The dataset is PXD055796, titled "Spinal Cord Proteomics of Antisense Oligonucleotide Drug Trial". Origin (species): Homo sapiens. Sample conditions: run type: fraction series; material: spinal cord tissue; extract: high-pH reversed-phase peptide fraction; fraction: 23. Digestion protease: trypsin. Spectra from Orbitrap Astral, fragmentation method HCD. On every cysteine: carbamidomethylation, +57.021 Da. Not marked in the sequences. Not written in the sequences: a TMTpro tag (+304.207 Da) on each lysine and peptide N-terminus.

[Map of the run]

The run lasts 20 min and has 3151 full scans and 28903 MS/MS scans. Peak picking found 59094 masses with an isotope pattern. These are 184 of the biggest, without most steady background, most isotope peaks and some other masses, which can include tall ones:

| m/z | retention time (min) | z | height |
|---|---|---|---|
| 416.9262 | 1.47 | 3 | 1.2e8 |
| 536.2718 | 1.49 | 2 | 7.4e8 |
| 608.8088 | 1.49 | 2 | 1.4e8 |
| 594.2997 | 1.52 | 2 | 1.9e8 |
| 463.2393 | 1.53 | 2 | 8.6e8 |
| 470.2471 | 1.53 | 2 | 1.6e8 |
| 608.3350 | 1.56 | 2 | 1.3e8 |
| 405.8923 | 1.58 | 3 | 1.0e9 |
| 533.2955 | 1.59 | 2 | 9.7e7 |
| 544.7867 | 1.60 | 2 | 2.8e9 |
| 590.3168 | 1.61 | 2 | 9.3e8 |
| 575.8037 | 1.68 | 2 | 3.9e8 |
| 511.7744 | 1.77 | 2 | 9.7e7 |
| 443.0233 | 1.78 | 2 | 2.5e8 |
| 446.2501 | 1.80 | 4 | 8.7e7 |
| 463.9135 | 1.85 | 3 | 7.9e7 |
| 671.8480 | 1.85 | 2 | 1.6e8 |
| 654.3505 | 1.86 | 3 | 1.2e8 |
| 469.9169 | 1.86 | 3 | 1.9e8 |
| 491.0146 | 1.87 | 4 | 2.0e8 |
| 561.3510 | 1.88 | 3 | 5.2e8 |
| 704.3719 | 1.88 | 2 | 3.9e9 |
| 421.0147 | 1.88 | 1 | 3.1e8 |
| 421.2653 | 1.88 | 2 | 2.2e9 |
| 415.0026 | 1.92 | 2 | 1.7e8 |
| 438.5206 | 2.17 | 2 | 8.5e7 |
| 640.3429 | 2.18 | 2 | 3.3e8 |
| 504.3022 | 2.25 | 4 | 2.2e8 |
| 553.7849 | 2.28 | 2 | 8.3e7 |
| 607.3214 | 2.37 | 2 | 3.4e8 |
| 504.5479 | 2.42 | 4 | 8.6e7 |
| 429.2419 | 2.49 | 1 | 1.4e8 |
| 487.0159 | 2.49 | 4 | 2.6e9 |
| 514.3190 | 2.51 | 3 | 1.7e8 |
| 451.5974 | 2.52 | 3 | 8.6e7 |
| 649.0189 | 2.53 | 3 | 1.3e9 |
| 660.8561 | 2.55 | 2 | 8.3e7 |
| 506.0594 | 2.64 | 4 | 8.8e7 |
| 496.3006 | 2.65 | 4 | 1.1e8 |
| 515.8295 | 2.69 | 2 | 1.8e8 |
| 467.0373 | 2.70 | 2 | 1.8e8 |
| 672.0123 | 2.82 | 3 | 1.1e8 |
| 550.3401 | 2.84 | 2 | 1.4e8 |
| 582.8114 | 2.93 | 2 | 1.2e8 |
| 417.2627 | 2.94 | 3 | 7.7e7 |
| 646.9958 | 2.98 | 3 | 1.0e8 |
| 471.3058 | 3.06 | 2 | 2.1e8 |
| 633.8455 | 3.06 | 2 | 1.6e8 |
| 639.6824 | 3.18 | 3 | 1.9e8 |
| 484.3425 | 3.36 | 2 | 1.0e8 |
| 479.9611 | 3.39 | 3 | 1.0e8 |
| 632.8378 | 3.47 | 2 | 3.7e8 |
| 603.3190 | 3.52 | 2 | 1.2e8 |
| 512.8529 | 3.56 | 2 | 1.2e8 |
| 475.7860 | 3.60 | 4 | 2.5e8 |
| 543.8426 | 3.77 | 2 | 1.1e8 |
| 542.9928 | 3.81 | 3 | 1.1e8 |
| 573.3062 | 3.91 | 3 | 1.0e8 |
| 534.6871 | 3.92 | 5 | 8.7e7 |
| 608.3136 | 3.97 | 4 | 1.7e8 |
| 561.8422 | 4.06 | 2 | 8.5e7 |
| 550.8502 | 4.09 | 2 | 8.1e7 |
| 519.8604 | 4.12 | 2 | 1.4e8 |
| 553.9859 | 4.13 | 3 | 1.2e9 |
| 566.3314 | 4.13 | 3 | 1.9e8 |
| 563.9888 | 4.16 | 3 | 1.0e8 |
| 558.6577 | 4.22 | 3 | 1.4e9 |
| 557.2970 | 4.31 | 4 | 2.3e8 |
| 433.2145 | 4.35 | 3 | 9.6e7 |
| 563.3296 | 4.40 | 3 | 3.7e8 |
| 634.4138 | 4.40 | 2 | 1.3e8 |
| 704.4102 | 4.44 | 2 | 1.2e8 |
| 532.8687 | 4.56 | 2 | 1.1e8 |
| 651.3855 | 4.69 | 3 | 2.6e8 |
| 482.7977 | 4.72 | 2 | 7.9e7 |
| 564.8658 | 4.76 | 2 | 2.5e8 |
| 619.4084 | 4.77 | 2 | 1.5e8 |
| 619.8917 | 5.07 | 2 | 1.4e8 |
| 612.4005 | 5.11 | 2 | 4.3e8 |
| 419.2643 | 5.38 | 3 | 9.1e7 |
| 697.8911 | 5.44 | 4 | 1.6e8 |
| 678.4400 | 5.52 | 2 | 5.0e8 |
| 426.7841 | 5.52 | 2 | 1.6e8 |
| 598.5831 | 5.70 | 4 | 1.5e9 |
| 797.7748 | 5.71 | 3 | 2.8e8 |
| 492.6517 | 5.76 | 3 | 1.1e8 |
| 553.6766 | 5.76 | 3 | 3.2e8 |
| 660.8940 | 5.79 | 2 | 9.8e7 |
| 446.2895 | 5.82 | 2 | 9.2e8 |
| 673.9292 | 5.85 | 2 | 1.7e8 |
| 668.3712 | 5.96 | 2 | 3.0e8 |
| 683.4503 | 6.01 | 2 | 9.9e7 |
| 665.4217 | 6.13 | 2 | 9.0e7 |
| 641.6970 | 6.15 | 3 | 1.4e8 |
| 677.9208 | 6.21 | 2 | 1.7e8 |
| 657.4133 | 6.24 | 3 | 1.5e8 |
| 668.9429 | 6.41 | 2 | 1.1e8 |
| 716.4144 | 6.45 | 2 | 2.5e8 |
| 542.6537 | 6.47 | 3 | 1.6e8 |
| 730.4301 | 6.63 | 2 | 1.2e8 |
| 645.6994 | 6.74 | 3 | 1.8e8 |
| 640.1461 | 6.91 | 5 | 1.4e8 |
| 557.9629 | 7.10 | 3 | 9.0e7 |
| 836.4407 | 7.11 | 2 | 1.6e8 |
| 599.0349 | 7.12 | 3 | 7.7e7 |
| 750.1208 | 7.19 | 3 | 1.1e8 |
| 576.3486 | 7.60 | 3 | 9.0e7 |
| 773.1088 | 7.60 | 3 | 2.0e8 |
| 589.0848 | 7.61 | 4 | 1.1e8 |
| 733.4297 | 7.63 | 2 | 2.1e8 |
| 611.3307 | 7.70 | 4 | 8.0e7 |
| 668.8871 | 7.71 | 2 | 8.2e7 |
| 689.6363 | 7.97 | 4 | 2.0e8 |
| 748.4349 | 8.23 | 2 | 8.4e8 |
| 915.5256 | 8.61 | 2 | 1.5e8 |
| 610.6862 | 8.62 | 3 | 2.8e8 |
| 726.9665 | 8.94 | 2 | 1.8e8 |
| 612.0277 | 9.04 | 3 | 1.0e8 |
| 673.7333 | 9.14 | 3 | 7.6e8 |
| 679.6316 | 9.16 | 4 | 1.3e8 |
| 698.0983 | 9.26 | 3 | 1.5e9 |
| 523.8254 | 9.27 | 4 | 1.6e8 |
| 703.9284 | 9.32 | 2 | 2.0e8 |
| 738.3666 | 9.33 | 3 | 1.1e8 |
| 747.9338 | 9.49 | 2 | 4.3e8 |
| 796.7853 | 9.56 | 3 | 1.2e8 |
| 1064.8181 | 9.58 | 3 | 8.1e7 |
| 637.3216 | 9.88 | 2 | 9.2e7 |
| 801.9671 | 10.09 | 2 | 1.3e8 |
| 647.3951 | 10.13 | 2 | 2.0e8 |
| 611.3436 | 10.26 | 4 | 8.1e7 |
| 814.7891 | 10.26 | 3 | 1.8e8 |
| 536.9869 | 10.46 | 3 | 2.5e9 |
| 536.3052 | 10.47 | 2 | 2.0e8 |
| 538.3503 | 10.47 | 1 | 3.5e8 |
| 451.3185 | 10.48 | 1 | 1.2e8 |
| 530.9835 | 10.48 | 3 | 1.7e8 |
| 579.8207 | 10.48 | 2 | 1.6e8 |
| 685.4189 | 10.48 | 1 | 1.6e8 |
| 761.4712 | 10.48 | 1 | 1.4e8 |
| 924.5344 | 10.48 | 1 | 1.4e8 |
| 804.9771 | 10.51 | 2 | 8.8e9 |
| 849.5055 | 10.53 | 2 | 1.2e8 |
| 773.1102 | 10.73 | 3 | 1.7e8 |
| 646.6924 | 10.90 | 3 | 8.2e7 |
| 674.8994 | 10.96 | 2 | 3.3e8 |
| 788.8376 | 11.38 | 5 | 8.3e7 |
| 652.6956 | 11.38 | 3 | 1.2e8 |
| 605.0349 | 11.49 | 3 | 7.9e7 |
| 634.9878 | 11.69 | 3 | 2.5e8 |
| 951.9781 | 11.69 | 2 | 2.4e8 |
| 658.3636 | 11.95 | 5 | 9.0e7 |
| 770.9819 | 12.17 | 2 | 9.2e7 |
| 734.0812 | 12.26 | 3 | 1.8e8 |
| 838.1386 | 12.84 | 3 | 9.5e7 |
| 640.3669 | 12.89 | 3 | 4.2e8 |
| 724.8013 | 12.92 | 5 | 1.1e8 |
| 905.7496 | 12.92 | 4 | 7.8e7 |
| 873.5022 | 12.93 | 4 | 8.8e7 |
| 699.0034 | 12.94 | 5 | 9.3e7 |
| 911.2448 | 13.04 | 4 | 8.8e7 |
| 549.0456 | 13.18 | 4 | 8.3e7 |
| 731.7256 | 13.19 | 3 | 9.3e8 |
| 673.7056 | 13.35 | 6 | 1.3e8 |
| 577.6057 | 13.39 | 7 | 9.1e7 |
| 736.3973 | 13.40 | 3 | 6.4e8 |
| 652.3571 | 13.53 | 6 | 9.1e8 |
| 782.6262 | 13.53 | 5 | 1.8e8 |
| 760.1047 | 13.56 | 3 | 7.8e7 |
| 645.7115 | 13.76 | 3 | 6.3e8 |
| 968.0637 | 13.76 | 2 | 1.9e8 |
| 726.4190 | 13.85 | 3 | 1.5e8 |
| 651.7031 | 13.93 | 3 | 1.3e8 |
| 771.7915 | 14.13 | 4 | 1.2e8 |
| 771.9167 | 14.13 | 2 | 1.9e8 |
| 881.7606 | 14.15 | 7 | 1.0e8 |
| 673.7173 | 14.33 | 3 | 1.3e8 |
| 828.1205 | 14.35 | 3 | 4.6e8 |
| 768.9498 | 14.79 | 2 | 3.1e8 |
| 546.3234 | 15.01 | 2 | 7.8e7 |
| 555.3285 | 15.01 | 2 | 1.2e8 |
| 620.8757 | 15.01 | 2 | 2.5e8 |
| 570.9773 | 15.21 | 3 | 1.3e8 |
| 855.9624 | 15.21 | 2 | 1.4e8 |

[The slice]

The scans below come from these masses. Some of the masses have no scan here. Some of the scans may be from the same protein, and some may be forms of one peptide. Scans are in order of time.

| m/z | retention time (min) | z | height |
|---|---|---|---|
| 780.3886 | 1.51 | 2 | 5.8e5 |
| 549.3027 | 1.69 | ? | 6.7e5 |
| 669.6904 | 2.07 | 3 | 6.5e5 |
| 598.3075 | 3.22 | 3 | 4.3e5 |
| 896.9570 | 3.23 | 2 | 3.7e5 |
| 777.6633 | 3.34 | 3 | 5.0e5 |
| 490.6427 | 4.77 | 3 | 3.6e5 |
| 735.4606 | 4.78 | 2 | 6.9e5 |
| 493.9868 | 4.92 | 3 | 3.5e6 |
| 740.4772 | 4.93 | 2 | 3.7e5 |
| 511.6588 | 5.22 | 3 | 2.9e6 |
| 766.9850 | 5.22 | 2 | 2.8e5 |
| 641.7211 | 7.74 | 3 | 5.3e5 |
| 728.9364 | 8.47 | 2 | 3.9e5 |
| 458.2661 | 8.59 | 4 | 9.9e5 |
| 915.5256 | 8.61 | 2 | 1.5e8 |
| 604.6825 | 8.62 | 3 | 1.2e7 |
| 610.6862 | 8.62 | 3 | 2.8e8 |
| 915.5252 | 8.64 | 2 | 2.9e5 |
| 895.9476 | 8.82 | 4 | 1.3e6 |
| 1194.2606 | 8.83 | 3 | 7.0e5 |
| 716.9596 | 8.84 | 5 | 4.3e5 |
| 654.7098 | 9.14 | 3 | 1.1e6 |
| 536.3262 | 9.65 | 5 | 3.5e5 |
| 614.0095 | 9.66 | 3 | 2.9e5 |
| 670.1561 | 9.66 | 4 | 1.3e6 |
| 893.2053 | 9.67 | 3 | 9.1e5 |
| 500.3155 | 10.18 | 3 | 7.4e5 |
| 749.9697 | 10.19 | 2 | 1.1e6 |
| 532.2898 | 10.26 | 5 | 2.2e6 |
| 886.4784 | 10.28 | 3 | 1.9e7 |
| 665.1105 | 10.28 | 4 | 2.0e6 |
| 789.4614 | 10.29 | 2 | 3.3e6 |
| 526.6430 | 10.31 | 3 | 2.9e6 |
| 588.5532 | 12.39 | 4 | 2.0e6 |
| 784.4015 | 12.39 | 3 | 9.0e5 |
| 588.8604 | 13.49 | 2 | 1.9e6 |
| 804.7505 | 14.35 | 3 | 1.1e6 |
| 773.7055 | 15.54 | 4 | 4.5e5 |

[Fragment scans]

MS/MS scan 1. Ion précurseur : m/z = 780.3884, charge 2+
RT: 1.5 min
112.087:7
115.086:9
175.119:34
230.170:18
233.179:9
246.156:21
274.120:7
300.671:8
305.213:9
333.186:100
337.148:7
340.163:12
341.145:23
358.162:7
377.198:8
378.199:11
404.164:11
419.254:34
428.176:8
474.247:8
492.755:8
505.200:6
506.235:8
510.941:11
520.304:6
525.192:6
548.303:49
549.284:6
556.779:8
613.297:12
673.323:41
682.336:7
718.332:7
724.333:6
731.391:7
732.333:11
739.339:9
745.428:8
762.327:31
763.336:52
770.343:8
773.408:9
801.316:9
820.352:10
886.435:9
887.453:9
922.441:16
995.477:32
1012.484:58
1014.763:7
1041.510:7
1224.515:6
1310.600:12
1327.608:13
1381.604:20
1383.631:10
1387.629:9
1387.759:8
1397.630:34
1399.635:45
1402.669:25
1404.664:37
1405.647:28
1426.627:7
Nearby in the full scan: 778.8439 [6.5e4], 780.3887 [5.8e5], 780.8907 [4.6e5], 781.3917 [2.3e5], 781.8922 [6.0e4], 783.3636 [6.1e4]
Sequence: NEPQNPGAN(deam)SAR
Assignment confidence: 99%
From: Ras-related protein Rab-5A (RAB5A, P20339)
Assignments: 112.087 [immonium R-NH3], 175.119 [y1], 246.156 [y2], 305.213 [whole tag], 333.186 [y3], 340.163 [internal-PQN], 341.145 [internal-PGAN(deam)], 419.254 [b1], 428.176 [internal-PGAN(deam)S], 520.304 [a2], 548.303 [b2], 673.323 [y7], 770.343 [y8-NH3], 773.408 [b4], 887.453 [b5], 1012.484 [y10], 1041.510 [b7]

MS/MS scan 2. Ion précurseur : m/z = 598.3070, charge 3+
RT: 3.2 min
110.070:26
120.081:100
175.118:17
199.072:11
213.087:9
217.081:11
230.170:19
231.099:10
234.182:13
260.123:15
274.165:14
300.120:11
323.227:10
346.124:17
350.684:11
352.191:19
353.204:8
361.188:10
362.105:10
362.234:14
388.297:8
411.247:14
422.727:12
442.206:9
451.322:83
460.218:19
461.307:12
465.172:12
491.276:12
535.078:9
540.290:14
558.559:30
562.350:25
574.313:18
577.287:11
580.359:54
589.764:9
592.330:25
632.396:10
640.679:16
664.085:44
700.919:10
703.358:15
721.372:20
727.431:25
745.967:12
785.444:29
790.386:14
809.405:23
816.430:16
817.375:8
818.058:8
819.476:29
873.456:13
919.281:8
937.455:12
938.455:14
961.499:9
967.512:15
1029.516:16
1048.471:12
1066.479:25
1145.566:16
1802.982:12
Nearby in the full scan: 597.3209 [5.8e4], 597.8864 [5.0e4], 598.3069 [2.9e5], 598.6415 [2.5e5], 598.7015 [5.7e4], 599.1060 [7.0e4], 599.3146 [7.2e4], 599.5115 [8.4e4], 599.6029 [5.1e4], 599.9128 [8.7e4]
Sequence: GETESEEFEK
Assignment confidence: 99%
From: Caldesmon (CALD1, Q05682)
Assignments: 120.081 [immonium F], 199.072 [internal-ES-H2O], 213.087 [internal-ET-H2O], 217.081 [internal-ES], 231.099 [internal-ET], 346.124 [internal-ESE], 362.234 [b1], 451.322 [y1], 491.276 [b2], 562.350 [y2-H2O], 574.313 [b3-H2O], 580.359 [y2], 592.330 [b3], 703.358 [b4-H2O], 721.372 [b4], 727.431 [y3], 790.386 [b5-H2O], 937.455 [b6], 938.455 [b6 13C], 967.512 [y5-H2O], 1048.471 [b7-H2O], 1066.479 [b7]

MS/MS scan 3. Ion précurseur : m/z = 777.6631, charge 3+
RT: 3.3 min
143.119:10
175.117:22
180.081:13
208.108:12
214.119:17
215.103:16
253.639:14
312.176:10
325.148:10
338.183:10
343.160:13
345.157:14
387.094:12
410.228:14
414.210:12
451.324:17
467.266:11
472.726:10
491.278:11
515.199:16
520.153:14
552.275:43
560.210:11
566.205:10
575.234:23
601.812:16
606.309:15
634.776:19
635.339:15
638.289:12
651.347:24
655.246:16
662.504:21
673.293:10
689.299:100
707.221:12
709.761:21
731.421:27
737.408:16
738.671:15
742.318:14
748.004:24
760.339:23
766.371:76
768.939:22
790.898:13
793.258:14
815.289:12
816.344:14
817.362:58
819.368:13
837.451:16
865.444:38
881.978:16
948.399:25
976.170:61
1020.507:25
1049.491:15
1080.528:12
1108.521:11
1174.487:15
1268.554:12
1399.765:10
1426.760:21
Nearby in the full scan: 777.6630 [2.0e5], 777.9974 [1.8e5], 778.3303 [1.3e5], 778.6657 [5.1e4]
Sequence: SCVDVNECDMGAPCEQR
Assignment confidence: 99%
From: EGF-containing fibulin-like extracellular matrix protein 2 (EFEMP2, O95967)
Assignments: 175.117 [y1], 325.148 [internal-VNE-H2O], 343.160 [internal-VNE], 345.157 [y5^2], 414.210 [y3-H2O], 552.275 [b2], 651.347 [b3], 689.299 [y5], 742.318 [y6-H2O], 760.339 [y6], 766.371 [b4], 817.362 [y7], 865.444 [b5], 948.399 [y8], 1080.528 [a7], 1108.521 [b7], 1268.554 [b8]

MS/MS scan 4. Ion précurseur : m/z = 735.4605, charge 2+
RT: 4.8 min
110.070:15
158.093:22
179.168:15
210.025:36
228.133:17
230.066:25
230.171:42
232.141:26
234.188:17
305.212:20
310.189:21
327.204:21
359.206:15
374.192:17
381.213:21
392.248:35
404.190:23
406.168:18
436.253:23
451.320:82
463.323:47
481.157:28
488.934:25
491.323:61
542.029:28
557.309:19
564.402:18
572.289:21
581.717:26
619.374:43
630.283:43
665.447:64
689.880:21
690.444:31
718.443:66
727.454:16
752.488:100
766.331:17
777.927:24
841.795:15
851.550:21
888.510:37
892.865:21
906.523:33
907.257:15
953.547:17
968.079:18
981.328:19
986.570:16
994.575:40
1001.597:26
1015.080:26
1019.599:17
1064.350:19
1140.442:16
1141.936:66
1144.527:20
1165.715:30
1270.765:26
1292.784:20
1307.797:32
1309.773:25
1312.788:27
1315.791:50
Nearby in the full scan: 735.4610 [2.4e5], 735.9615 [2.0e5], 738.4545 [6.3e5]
Sequence: SVQVSTLK
Assignment confidence: 99%
From: Actin-related protein 2/3 complex subunit 1A (ARPC1A, Q92747)
Assignments: 305.212 [whole tag], 327.204 [internal-VQV], 392.248 [b1], 451.320 [y1], 463.323 [a2], 491.323 [b2], 564.402 [y2], 619.374 [b3], 665.447 [y3], 690.444 [a4], 718.443 [b4], 752.488 [y4], 851.550 [y5], 888.510 [b6-H2O], 906.523 [b6], 1001.597 [b7-H2O], 1019.599 [b7]

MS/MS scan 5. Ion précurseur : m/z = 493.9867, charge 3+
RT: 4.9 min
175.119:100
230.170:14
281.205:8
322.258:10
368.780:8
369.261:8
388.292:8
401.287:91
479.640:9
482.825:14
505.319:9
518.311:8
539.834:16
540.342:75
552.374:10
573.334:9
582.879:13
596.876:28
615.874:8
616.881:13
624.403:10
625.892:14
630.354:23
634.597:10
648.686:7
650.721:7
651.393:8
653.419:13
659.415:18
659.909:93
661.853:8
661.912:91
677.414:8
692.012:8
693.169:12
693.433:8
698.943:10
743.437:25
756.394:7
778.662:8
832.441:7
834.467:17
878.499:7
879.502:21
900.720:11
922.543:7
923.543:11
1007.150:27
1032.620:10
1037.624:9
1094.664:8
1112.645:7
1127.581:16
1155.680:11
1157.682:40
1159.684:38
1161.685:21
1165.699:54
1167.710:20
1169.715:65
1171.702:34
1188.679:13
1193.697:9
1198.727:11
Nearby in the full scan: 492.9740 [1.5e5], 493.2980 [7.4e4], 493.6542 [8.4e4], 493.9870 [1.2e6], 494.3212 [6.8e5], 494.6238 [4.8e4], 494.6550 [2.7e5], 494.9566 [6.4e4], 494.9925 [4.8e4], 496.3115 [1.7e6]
Sequence: KLGGDLLR
Assignment confidence: 99%
From: Integrin beta-2 (ITGB2, P05107)
Assignments: 175.119 [y1], 369.261 [b1^2], 401.287 [y3], 482.825 [b4^2], 540.342 [b5^2], 573.334 [y5], 596.876 [b6^2], 630.354 [y6], 653.419 [b7^2], 743.437 [y7]

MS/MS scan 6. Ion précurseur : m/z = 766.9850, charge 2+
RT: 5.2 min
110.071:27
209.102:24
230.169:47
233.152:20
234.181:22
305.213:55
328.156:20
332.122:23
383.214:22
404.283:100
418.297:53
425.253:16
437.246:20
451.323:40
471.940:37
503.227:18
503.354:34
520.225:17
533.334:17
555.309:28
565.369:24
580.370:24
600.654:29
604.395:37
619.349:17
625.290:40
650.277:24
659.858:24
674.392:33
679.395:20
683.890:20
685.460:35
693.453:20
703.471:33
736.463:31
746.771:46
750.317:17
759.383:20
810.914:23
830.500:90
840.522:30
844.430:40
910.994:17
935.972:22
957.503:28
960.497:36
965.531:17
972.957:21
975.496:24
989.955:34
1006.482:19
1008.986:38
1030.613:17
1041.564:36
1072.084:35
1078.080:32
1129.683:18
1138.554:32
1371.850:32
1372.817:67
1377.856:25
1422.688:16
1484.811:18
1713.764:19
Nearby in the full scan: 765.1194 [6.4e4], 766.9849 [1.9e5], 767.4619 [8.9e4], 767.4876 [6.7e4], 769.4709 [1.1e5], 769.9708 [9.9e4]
Sequence: VVTVHLEK
Assignment confidence: 99%
From: Nuclear migration protein nudC (NUDC, Q9Y266)
Assignments: 110.071 [immonium H], 305.213 [whole tag], 404.283 [b1], 451.323 [y1], 503.354 [b2], 580.370 [y2], 604.395 [b3], 685.460 [b4-H2O], 693.453 [y3], 703.471 [b4], 830.500 [y4], 840.522 [b5], 1030.613 [y6], 1129.683 [y7]

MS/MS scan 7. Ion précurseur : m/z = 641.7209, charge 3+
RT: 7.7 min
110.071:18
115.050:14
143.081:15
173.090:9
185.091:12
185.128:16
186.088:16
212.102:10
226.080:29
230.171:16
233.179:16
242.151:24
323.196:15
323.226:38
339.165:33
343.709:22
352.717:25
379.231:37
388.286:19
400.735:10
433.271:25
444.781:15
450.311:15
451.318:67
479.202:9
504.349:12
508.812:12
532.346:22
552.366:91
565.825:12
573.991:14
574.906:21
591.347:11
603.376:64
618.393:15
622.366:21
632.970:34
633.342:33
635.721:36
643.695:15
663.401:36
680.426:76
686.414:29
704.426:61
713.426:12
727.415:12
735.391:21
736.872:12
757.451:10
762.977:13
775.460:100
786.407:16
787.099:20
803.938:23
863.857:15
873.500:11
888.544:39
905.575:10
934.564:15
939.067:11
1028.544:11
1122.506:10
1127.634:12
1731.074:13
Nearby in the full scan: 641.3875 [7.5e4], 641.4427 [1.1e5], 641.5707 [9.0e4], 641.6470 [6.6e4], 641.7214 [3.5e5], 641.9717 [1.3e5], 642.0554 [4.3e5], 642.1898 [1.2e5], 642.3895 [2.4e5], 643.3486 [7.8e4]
Sequence: QVATALQNLQTK
Assignment confidence: 99%
From: Vinculin (VCL, P18206)
Assignments: 173.090 [internal-AT], 185.128 [internal-AL], 242.151 [internal-LQ], 433.271 [b1], 451.318 [y1], 504.349 [a2], 552.366 [y2], 603.376 [b3], 635.721 [prec-H2O^3], 663.401 [y3-NH3], 680.426 [y3], 686.414 [b4-H2O], 704.426 [b4], 757.451 [b5-H2O], 775.460 [b5], 888.544 [b6]

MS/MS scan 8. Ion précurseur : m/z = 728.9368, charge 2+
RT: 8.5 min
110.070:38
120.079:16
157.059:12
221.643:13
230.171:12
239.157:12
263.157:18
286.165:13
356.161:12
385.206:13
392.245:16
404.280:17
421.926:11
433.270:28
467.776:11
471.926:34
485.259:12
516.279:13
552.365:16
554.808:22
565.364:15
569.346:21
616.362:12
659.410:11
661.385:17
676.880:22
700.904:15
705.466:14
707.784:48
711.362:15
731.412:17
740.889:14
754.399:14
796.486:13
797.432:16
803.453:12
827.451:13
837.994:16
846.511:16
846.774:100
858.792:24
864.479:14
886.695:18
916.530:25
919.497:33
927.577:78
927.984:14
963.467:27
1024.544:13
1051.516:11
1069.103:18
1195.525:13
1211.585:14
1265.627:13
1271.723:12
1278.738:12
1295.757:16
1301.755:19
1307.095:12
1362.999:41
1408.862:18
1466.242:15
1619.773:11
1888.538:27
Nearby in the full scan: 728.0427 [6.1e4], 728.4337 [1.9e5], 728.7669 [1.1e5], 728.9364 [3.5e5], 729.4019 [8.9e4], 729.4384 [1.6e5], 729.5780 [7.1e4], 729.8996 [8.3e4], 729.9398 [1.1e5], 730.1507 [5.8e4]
Sequence: GALDMLTK
Assignment confidence: 90%
From: L-xylulose reductase (DCXR, Q7Z4W1)
Assignments: 433.270 [b2], 552.365 [y2], 661.385 [b4], 796.486 [y4]

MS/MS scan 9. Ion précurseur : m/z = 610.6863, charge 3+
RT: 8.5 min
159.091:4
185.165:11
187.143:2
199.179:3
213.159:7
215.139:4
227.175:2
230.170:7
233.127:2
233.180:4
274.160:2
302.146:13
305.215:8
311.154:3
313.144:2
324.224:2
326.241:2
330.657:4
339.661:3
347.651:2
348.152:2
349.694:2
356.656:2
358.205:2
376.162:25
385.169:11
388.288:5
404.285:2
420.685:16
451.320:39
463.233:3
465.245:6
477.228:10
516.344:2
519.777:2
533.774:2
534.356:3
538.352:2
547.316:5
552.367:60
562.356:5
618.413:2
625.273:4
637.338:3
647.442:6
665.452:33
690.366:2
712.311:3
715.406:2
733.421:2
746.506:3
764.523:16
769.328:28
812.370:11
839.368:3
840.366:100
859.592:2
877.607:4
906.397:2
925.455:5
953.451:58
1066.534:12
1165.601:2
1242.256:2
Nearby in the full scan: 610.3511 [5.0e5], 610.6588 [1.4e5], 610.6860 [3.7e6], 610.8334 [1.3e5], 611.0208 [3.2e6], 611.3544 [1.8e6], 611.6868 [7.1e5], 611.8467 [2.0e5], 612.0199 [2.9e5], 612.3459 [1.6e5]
Sequence: CCSGAIIVLTK
Assignment confidence: 99%
From: Pyruvate kinase PKM (PKM, P14618)
Assignments: 185.165 [internal-IV-CO], 187.143 [internal-LT-CO], 199.179 [internal-II-CO], 213.159 [internal-IV], 215.139 [internal-LT], 227.175 [internal-II], 305.215 [whole tag], 324.224 [y3-H2O^2], 326.241 [internal-IIV], 451.320 [y1], 465.245 [b1], 534.356 [y2-H2O], 552.367 [y2], 625.273 [b2], 647.442 [y3-H2O], 665.452 [y3], 712.311 [b3], 746.506 [y4-H2O], 764.523 [y4], 769.328 [b4], 812.370 [a5], 840.366 [b5], 859.592 [y5-H2O], 877.607 [y5], 925.455 [a6], 953.451 [b6], 1066.534 [b7], 1165.601 [b8]

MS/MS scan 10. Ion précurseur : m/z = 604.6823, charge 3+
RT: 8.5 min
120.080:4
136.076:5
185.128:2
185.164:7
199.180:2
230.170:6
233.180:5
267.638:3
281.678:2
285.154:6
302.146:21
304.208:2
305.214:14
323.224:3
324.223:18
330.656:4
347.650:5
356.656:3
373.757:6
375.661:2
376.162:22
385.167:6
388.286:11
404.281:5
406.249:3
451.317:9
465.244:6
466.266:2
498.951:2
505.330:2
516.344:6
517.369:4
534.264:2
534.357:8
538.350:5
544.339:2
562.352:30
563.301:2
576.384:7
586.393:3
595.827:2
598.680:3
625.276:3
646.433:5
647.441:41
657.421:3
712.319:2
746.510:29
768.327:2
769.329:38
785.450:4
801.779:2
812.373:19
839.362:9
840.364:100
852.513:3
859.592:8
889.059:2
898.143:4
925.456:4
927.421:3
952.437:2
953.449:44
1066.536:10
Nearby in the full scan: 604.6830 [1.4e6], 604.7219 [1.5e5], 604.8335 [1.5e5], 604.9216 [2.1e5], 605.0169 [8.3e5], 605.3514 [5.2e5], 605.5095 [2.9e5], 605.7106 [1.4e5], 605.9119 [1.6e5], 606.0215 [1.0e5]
Against scan 9, this peptide measures about 18.01 Da lighter. Recurring here: scan 9's b1, b2, b4, b5, b6, b7 and y1. Moved by the same mass: that scan's y2 to 534.357, y3 to 647.441, y4 to 746.510, y5 to 859.592.
Sequence: CCSGAIIVLT(-h2o)K
Assignment confidence: 90%
From: Pyruvate kinase PKM (PKM, P14618)
Assignments: 185.128 [internal-AI], 305.214 [whole tag], 324.223 [y3^2], 373.757 [y4^2], 451.317 [y1], 465.244 [b1], 516.344 [y2-H2O], 534.357 [y2], 598.680 [prec-H2O^3], 625.276 [b2], 647.441 [y3], 746.510 [y4], 769.329 [b4], 812.373 [a5], 840.364 [b5], 859.592 [y5], 925.456 [a6], 953.449 [b6], 1066.536 [b7]

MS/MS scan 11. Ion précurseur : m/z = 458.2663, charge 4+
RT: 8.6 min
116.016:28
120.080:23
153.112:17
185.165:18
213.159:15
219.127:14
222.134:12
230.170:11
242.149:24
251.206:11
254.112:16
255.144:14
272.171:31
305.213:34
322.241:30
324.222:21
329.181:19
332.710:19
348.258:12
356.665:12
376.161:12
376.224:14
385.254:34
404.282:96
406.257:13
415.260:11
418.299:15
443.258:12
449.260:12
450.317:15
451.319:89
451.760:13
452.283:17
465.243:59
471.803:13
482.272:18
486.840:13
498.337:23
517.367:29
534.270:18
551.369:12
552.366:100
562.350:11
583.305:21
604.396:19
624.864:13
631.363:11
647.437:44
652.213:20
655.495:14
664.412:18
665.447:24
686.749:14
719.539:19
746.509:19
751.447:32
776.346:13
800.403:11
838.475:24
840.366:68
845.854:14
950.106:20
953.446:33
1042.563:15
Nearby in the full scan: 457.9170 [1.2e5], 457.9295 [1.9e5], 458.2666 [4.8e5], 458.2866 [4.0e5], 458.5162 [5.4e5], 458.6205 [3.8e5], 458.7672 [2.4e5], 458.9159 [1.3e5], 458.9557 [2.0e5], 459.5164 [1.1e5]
Same neutral mass as scan 9, in a different charge state and at about the same time. Shared peaks include that scan's b1, b5, b6, y1, y2 and y3.
Sequence: CCSGAIIVLTK
Assignment confidence: 99%
From: Pyruvate kinase PKM (PKM, P14618)
Assignments: 242.149 [internal-GAI], 305.213 [whole tag], 324.222 [y3-H2O^2], 329.181 [internal-SGAI], 451.319 [y1], 465.243 [b1], 486.840 [y6-H2O^2], 552.366 [y2], 647.437 [y3-H2O], 665.447 [y3], 746.509 [y4-H2O], 840.366 [b5], 953.446 [b6]

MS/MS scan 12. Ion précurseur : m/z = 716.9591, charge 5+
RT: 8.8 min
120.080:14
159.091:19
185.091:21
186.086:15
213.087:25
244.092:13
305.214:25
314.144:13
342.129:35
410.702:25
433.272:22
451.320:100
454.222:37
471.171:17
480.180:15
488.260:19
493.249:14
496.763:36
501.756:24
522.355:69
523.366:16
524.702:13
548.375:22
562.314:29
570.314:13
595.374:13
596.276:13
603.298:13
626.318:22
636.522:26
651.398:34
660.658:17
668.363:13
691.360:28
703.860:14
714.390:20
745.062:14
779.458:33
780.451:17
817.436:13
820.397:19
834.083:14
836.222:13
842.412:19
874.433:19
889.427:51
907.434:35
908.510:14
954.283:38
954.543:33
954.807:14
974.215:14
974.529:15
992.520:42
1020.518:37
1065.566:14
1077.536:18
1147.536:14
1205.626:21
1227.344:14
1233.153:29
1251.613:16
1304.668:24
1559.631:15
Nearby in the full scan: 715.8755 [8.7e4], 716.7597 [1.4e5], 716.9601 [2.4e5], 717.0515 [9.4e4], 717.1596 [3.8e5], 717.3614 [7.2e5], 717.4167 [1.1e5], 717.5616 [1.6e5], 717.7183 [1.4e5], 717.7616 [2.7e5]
Sequence: QEEESLGQVTDQVEVNAQNSVPDEEAK
Assignment confidence: 99%
From: Caldesmon (CALD1, Q05682)
Assignments: 185.091 [internal-PD-CO], 186.086 [internal-GQ], 213.087 [internal-PD], 244.092 [internal-DQ], 305.214 [whole tag], 314.144 [internal-NAQ], 342.129 [internal-PDE], 433.272 [b1], 451.320 [y1], 471.171 [internal-PDEE], 496.763 [y6^2], 522.355 [y2], 562.314 [b2], 651.398 [y3], 691.360 [b3], 820.397 [b4], 889.427 [b5-H2O], 907.434 [b5], 992.520 [y6], 1020.518 [b6], 1077.536 [b7], 1304.668 [b9]

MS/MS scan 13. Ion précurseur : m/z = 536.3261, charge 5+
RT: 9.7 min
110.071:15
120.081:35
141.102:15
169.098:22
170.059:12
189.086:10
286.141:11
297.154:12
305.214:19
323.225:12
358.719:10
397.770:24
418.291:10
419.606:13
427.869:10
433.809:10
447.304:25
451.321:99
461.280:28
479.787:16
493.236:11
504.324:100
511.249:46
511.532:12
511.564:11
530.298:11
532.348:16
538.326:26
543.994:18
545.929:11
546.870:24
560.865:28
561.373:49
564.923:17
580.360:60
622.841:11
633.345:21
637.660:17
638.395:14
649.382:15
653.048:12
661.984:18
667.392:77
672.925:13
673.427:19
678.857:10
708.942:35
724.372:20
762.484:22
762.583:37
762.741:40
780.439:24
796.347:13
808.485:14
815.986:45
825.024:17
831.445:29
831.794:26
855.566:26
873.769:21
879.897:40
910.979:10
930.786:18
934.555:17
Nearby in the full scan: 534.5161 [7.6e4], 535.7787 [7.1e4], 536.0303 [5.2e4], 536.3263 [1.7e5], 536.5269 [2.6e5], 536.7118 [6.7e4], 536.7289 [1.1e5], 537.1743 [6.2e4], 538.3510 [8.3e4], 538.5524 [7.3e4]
Sequence: KGVNLPGAAVDLPAVSEK
Assignment confidence: 99%
From: Pyruvate kinase PKM (PKM, P14618)
Assignments: 297.154 [internal-PGAA], 305.214 [whole tag], 397.770 [b2^2], 447.304 [b3^2], 451.321 [y1], 504.324 [b4^2], 511.249 [internal-PGAAVD], 560.865 [b5^2], 580.360 [y2], 649.382 [y3-H2O], 667.392 [y3], 673.427 [b8^2], 708.942 [b9^2], 815.986 [b11^2], 934.555 [y6]

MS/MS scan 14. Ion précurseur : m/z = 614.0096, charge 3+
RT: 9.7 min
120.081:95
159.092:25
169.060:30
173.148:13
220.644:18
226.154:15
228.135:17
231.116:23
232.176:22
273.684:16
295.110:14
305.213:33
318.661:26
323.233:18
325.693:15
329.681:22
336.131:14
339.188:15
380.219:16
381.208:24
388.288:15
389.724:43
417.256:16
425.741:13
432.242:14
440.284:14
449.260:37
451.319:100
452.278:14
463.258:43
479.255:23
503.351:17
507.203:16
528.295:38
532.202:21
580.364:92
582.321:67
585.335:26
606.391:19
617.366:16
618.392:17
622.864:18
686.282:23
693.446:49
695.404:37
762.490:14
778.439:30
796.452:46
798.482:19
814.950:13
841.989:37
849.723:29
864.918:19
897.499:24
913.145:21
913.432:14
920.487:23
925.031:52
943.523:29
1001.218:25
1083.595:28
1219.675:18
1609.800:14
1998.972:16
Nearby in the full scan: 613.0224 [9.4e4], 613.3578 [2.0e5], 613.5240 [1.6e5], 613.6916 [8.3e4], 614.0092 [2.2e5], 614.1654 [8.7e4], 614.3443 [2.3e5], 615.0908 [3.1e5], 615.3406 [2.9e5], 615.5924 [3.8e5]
Sequence: YNITFM(ox)GLEK
Assignment confidence: 99%
From: Histone deacetylase 11 (HDAC11, Q96DB2)
Assignments: 120.081 [immonium F], 305.213 [whole tag], 417.256 [y5-CH4SO^2], 440.284 [a1], 449.260 [y5^2], 451.319 [y1], 580.364 [y2], 582.321 [b2], 693.446 [y3], 695.404 [b3], 778.439 [b4-H2O], 796.452 [b4], 897.499 [y5], 943.523 [b5]

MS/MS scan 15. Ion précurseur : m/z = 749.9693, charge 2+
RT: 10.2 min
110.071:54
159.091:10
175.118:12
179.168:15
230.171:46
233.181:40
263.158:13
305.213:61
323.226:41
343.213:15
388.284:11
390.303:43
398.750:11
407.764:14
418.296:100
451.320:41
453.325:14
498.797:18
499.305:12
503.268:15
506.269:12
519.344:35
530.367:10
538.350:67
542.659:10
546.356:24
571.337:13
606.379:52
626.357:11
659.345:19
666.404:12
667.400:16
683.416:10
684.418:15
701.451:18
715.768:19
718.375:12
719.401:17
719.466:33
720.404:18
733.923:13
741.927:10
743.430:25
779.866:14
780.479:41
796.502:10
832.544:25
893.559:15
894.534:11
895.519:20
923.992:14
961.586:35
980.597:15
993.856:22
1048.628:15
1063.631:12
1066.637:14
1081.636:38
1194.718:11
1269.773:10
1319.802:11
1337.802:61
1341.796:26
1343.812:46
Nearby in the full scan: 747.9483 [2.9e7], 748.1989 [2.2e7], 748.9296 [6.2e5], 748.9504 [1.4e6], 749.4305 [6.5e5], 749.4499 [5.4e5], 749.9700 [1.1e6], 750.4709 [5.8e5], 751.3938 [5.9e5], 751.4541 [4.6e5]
Sequence: LTSLLESK
Assignment confidence: 99%
From: Tetratricopeptide repeat protein 5 (TTC5, Q8N0Z6)
Assignments: 305.213 [whole tag], 390.303 [a1], 418.296 [b1], 451.320 [y1], 519.344 [b2], 538.350 [y2], 606.379 [b3], 667.400 [y3], 701.451 [b4-H2O], 719.466 [b4], 780.479 [y4], 832.544 [b5], 893.559 [y5], 961.586 [b6], 980.597 [y6], 1048.628 [b7], 1063.631 [y7-H2O], 1081.636 [y7]

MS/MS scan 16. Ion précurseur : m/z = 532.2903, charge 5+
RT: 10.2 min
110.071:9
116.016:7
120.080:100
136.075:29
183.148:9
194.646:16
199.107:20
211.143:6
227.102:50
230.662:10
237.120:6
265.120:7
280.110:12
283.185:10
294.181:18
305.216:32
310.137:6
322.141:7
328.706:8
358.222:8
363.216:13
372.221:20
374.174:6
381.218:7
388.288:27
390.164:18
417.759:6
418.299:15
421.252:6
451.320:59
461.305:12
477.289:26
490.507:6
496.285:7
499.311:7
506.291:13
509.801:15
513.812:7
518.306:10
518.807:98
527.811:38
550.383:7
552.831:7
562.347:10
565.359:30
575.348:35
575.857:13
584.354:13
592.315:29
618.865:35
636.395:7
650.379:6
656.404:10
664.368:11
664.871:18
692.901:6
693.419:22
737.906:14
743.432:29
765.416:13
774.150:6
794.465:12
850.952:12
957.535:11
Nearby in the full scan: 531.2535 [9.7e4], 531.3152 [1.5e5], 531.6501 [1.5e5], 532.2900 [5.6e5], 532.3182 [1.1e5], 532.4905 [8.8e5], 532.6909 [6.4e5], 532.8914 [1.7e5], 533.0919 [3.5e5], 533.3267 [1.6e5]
Sequence: ITHSPLTICFPEYTGANK
Assignment confidence: 99%
From: Guanine nucleotide-binding protein G(i) subunit alpha-2 (GNAI2, P04899)
Assignments: 110.071 [immonium H], 120.080 [immonium F], 136.075 [immonium Y], 183.148 [internal-PL-CO], 199.107 [internal-PE-CO], 211.143 [internal-PL], 227.102 [internal-PE], 237.120 [internal-YT-CO], 265.120 [internal-YT], 283.185 [y2^2], 305.216 [whole tag], 322.141 [internal-YTG], 328.706 [b3^2], 363.216 [b4-H2O^2], 372.221 [b4^2], 390.164 [internal-PEY], 418.299 [b1], 451.320 [y1], 477.289 [b6^2], 518.807 [b7-H2O^2], 527.811 [b7^2], 565.359 [y2], 575.348 [b8-H2O^2], 584.354 [b8^2], 592.315 [y8^2], 636.395 [y3], 656.404 [b3], 664.368 [b9^2], 664.871 [b9^2 13C], 693.419 [y4], 737.906 [b10^2], 743.432 [b4], 794.465 [y5], 850.952 [b12^2], 957.535 [y6]

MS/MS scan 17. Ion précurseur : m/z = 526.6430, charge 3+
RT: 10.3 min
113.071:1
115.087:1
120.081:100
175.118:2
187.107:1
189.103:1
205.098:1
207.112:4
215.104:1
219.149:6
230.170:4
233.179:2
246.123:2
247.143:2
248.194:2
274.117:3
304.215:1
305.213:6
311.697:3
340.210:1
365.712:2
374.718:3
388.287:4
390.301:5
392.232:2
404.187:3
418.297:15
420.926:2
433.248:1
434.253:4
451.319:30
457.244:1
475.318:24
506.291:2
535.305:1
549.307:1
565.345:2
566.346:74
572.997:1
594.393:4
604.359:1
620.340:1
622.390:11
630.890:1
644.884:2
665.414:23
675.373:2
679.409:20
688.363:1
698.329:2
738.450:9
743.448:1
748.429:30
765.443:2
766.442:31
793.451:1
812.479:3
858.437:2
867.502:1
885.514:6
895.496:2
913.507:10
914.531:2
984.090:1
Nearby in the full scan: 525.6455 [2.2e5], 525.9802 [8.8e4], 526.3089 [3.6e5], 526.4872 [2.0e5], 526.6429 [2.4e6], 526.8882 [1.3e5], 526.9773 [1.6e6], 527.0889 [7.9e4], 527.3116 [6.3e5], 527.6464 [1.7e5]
Sequence: IGFGSFVDK
Assignment confidence: 90%
Other possibilities: LGFGSFVDK, 10%
I/L variants: identical fragment masses.
From: Integrin beta-2 (ITGB2, P05107) (or a close relative)
Assignments under the best match: 120.081 [immonium F], 187.107 [internal-VD-CO], 205.098 [internal-GF], 215.104 [internal-VD], 219.149 [internal-FV-CO], 247.143 [internal-FV], 305.213 [whole tag], 390.301 [a1], 418.297 [b1], 451.319 [y1], 475.318 [b2], 566.346 [y2], 594.393 [a3], 622.390 [b3], 665.414 [y3], 679.409 [b4], 738.450 [a5], 748.429 [b5-H2O], 766.442 [b5], 812.479 [y4], 885.514 [a6], 895.496 [b6-H2O], 913.507 [b6]

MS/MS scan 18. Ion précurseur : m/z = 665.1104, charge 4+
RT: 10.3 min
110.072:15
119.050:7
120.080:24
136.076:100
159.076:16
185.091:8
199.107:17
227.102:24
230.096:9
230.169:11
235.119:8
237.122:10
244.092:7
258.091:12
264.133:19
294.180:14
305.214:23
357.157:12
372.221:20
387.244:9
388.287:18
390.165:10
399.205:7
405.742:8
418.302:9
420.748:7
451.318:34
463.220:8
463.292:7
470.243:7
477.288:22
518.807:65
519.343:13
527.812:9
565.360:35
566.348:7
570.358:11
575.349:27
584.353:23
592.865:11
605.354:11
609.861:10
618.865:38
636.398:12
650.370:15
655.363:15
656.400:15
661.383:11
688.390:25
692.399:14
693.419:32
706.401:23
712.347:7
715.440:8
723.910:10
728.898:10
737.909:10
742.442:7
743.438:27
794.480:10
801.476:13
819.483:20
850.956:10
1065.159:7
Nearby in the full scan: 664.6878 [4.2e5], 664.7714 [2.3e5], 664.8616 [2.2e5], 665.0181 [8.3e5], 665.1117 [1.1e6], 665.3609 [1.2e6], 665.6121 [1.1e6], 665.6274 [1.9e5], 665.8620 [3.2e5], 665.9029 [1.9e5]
The same neutral mass as scan 16, in a different charge state and at about the same time. The peaks in common include that scan's b7^2, b8^2, b10^2, b12^2, y1, y2, y3 and y4.
Sequence: ITHSPLTICFPEYTGANK
Assignment confidence: 99%
From: Guanine nucleotide-binding protein G(i) subunit alpha-2 (GNAI2, P04899)
Assignments: 110.072 [immonium H], 120.080 [immonium F], 136.076 [immonium Y], 159.076 [internal-TG], 185.091 [internal-SP], 199.107 [internal-PE-CO], 227.102 [internal-PE], 305.214 [whole tag], 372.221 [b4^2], 390.165 [internal-PEY], 418.302 [b1], 420.748 [b5^2], 451.318 [y1], 477.288 [b6^2], 518.807 [b7-H2O^2], 519.343 [b2], 527.812 [b7^2], 565.360 [y2], 575.349 [b8-H2O^2], 584.353 [b8^2], 636.398 [y3], 655.363 [b9-H2O^2], 656.400 [b3], 693.419 [y4], 715.440 [a4], 728.898 [b10-H2O^2], 737.909 [b10^2], 743.438 [b4], 850.956 [b12^2]

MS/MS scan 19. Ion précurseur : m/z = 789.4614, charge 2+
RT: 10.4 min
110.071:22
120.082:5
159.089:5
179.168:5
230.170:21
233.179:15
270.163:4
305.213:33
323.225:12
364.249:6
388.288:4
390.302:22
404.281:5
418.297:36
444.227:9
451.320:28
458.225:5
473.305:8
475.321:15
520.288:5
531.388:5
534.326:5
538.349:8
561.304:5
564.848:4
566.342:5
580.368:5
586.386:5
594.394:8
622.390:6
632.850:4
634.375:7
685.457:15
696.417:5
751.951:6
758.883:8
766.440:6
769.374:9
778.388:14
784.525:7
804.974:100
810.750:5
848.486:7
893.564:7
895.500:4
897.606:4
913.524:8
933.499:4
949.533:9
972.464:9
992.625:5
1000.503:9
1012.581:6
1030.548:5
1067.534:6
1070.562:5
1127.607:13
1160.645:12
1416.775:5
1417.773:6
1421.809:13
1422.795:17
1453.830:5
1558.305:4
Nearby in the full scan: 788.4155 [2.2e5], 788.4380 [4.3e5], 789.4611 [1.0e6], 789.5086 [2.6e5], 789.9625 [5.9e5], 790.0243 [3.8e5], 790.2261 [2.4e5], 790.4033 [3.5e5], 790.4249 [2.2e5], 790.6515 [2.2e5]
Same neutral mass as scan 17, in a different charge state and at about the same time. Shared peaks include that scan's b1, b2, b3, b5, b6, y1 and y2.
Sequence: IGFGSFVDK
Assignment confidence: 90%
Other possibilities: LGFGSFVDK, 10%
I/L variants: identical fragment masses.
From: Integrin beta-2 (ITGB2, P05107) (or a close relative)
Assignments under the best match: 120.082 [immonium F], 305.213 [whole tag], 390.302 [a1], 418.297 [b1], 451.320 [y1], 475.321 [b2], 566.342 [y2], 594.394 [a3], 622.390 [b3], 766.440 [b5], 895.500 [b6-H2O], 913.524 [b6], 1012.581 [b7], 1127.607 [b8], 1160.645 [y8]

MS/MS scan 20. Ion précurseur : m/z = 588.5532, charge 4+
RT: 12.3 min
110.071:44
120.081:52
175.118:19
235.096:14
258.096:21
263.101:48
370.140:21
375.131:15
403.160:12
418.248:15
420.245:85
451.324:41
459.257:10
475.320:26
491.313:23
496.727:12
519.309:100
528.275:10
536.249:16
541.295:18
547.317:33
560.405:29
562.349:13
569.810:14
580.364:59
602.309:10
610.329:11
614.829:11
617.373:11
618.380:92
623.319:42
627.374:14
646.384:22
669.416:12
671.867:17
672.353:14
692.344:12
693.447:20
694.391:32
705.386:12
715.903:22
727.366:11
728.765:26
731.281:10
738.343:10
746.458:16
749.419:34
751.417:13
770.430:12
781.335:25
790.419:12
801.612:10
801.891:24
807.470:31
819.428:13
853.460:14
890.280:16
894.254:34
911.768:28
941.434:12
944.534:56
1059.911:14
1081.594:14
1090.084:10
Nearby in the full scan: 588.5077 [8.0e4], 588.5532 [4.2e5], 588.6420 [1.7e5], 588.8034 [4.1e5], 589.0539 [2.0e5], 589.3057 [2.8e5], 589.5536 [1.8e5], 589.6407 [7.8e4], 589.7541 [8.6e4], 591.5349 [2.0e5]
Sequence: DVVMMENFHHIFATLSR
Assignment confidence: 99%
From: Exocyst complex component 1 (EXOC1, Q9NV70)
Assignments: 110.071 [immonium H], 120.081 [immonium F], 175.118 [y1], 375.131 [internal-MEN], 420.245 [b1], 459.257 [y4-NH3], 491.313 [a2], 519.309 [b2], 541.295 [y9^2], 547.317 [y5], 602.309 [b12^3], 614.829 [y10^2], 618.380 [b3], 671.867 [y11^2], 694.391 [y6], 727.366 [y12-H2O^2], 749.419 [b4], 801.891 [y13^2], 807.470 [y7], 944.534 [y8], 1081.594 [y9]

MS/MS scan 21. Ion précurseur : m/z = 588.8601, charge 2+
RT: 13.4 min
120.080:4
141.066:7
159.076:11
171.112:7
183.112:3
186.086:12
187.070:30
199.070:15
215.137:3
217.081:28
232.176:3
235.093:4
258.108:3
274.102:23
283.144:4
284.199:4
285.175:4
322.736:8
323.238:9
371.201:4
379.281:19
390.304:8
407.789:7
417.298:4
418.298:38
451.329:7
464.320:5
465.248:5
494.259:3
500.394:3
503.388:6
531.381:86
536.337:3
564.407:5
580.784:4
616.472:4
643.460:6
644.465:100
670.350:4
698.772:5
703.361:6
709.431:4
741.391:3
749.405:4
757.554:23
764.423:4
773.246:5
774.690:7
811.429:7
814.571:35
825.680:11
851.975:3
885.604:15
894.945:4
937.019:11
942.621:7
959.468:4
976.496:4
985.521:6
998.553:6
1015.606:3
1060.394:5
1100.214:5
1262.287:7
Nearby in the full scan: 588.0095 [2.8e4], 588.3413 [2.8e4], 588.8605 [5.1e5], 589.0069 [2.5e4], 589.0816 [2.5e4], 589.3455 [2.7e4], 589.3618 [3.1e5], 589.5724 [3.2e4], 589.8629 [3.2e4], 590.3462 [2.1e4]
Sequence: LLLLGAGES
Assignment confidence: 70%
Other possibilities: ILLLGAGES, 30%
I/L variants: identical fragment masses.
From: Guanine nucleotide-binding protein G(i) subunit alpha-2 (GNAI2, P04899) (or a close relative)
Assignments under the best match: 159.076 [internal-GE-CO], 171.112 [internal-LG], 186.086 [internal-GAG], 187.070 [internal-GE], 217.081 [y2-H2O], 235.093 [y2], 258.108 [internal-AGE], 274.102 [y3-H2O], 390.304 [a1], 418.298 [b1], 503.388 [a2], 531.381 [b2], 616.472 [a3], 644.465 [b3], 757.554 [b4], 814.571 [b5], 885.604 [b6], 942.621 [b7]

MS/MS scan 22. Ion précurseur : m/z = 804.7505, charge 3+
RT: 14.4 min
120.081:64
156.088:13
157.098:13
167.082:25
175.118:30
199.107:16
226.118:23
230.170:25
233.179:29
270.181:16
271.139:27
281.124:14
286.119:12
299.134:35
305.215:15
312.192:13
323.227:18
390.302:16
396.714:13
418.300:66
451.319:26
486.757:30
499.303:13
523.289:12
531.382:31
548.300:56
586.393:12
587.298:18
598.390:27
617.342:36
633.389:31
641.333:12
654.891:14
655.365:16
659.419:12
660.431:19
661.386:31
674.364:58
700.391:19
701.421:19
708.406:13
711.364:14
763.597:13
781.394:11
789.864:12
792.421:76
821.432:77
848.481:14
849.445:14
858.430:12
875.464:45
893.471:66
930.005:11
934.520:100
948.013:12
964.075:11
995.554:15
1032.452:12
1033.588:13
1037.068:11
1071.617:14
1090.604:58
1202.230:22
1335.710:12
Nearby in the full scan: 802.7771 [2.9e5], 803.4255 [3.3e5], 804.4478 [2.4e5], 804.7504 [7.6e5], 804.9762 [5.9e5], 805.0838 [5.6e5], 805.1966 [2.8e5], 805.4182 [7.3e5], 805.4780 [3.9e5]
Sequence: ENLMTPSNMGVIFGPTLMR
Assignment confidence: 99%
From: Oligophrenin-1 (OPHN1, O60890)
Assignments: 120.081 [immonium F], 157.098 [internal-GV], 175.118 [y1], 199.107 [internal-TP], 270.181 [internal-GVI], 281.124 [internal-PSN-H2O], 299.134 [internal-PSN], 305.215 [whole tag], 312.192 [internal-PTL], 548.300 [b2], 617.342 [y5], 633.389 [a3], 661.386 [b3], 674.364 [y6], 792.421 [b4], 821.432 [y7], 875.464 [b5-H2O], 893.471 [b5], 934.520 [y8], 1033.588 [y9], 1090.604 [y10]

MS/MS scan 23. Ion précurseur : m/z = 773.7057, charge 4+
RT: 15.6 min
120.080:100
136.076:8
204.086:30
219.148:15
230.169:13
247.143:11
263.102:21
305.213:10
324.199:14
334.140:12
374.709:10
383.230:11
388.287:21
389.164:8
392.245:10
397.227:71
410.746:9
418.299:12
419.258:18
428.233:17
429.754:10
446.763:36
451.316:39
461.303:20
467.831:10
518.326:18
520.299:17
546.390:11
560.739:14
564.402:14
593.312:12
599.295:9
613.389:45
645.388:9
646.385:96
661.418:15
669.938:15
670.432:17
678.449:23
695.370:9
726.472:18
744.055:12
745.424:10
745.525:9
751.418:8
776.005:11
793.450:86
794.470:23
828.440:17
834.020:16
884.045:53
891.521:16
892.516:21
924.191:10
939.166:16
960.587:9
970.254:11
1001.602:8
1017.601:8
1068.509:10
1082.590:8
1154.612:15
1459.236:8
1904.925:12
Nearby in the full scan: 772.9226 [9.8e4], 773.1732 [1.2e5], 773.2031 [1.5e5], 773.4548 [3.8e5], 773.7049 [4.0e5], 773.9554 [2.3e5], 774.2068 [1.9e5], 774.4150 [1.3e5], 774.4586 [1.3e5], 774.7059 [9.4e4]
Sequence: NVQFVFDAVTDVIIKN(deam)NLK isolated at M+1
Assignment confidence: 90%
From: Guanine nucleotide-binding protein G(i) subunit alpha-2 (GNAI2, P04899) (or a close relative)
Assignments: 120.080 [immonium F], 219.148 [internal-FV-CO], 247.143 [internal-FV], 263.102 [internal-FD], 305.213 [whole tag], 334.140 [internal-FDA], 419.258 [b1], 451.316 [y1], 518.326 [b2], 546.390 [y2-H2O], 564.402 [y2], 613.389 [y5^2], 646.385 [b3], 661.418 [y3-NH3], 669.938 [y6^2], 678.449 [y3], 726.472 [y7^2], 776.005 [y8^2], 793.450 [b4], 884.045 [y10^2], 891.521 [y18^3], 892.516 [b5], 960.587 [y12-NH3^2], 1017.601 [y13-H2O^2], 1154.612 [b7]

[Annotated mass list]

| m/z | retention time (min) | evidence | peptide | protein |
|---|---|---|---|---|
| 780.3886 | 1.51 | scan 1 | NEPQNPGAN(deam)SAR | RAB5A |
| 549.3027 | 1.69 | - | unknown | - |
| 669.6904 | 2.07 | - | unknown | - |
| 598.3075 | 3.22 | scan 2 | GETESEEFEK | CALD1 |
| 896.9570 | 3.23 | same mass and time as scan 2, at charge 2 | GETESEEFEK | CALD1 |
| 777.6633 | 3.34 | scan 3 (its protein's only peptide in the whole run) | SCVDVNECDMGAPCEQR | EFEMP2 (rests on one peptide) |
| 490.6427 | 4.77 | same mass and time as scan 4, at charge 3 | SVQVSTLK | ARPC1A |
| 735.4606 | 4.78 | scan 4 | SVQVSTLK | ARPC1A |
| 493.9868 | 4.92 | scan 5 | KLGGDLLR | ITGB2 |
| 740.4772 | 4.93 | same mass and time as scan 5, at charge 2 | KLGGDLLR | ITGB2 |
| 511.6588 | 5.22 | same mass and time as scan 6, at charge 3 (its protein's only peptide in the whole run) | VVTVHLEK | NUDC (rests on one peptide) |
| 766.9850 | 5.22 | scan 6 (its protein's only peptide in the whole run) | VVTVHLEK | NUDC (rests on one peptide) |
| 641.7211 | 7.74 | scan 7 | QVATALQNLQTK | VCL |
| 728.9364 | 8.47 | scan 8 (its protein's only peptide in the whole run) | GALDMLTK | DCXR (rests on one peptide) |
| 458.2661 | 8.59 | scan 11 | CCSGAIIVLTK | PKM |
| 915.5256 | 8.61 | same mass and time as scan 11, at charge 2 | CCSGAIIVLTK | PKM |
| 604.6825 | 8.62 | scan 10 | CCSGAIIVLT(-h2o)K | PKM |
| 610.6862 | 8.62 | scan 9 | CCSGAIIVLTK | PKM |
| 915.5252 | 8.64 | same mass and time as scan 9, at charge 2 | CCSGAIIVLTK | PKM |
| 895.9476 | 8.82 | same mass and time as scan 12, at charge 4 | QEEESLGQVTDQVEVNAQNSVPDEEAK | CALD1 |
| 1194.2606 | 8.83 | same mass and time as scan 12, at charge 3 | QEEESLGQVTDQVEVNAQNSVPDEEAK | CALD1 |
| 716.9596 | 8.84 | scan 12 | QEEESLGQVTDQVEVNAQNSVPDEEAK | CALD1 |
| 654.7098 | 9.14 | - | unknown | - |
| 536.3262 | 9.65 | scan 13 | KGVNLPGAAVDLPAVSEK | PKM |
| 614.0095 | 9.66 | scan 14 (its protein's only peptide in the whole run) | YNITFM(ox)GLEK | HDAC11 (rests on one peptide) |
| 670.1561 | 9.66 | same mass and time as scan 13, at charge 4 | KGVNLPGAAVDLPAVSEK | PKM |
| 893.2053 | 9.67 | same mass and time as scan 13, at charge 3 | KGVNLPGAAVDLPAVSEK | PKM |
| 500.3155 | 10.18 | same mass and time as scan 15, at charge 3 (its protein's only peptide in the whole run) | LTSLLESK | TTC5 (rests on one peptide) |
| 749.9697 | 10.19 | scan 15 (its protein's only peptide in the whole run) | LTSLLESK | TTC5 (rests on one peptide) |
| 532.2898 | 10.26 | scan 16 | ITHSPLTICFPEYTGANK | GNAI2 |
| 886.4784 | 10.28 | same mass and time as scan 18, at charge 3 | ITHSPLTICFPEYTGANK | GNAI2 |
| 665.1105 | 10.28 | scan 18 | ITHSPLTICFPEYTGANK | GNAI2 |
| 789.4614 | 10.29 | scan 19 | IGFGSFVDK | ITGB2 (or a close relative) |
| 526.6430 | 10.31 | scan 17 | IGFGSFVDK | ITGB2 (or a close relative) |
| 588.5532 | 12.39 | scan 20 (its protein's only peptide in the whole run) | DVVMMENFHHIFATLSR | EXOC1 (rests on one peptide) |
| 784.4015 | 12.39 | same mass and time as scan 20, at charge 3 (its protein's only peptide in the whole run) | DVVMMENFHHIFATLSR | EXOC1 (rests on one peptide) |
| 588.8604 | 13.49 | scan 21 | LLLLGAGES (I or L uncertain) | GNAI2 (or a close relative) |
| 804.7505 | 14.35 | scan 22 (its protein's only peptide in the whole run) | ENLMTPSNMGVIFGPTLMR | OPHN1 (rests on one peptide) |
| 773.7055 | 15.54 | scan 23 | NVQFVFDAVTDVIIKN(deam)NLK isolated at M+1 | GNAI2 (or a close relative) |

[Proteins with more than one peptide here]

- Scans 2 and 12: 2 peptides of Caldesmon (CALD1, Q05682). These scans cover residues 54-80 and 544-553 of its 793 residues.
- Scans 5, 17 and 19: 2 peptides of Integrin beta-2 (ITGB2, P05107). These scans cover residues 148-155 and 166-174 of its 769 residues. 1 of the peptides could also come from a close relative.
- Scans 9, 10, 11 and 13: 2 peptides of Pyruvate kinase PKM (PKM, P14618). These scans cover residues 207-224 and 423-433 of its 531 residues.
- Scans 16, 18, 21 and 23: 3 peptides of Guanine nucleotide-binding protein G(i) subunit alpha-2 (GNAI2, P04899). These scans cover residues 36-44, 279-296 and 332-350 of its 355 residues. 2 of the peptides could also come from a close relative.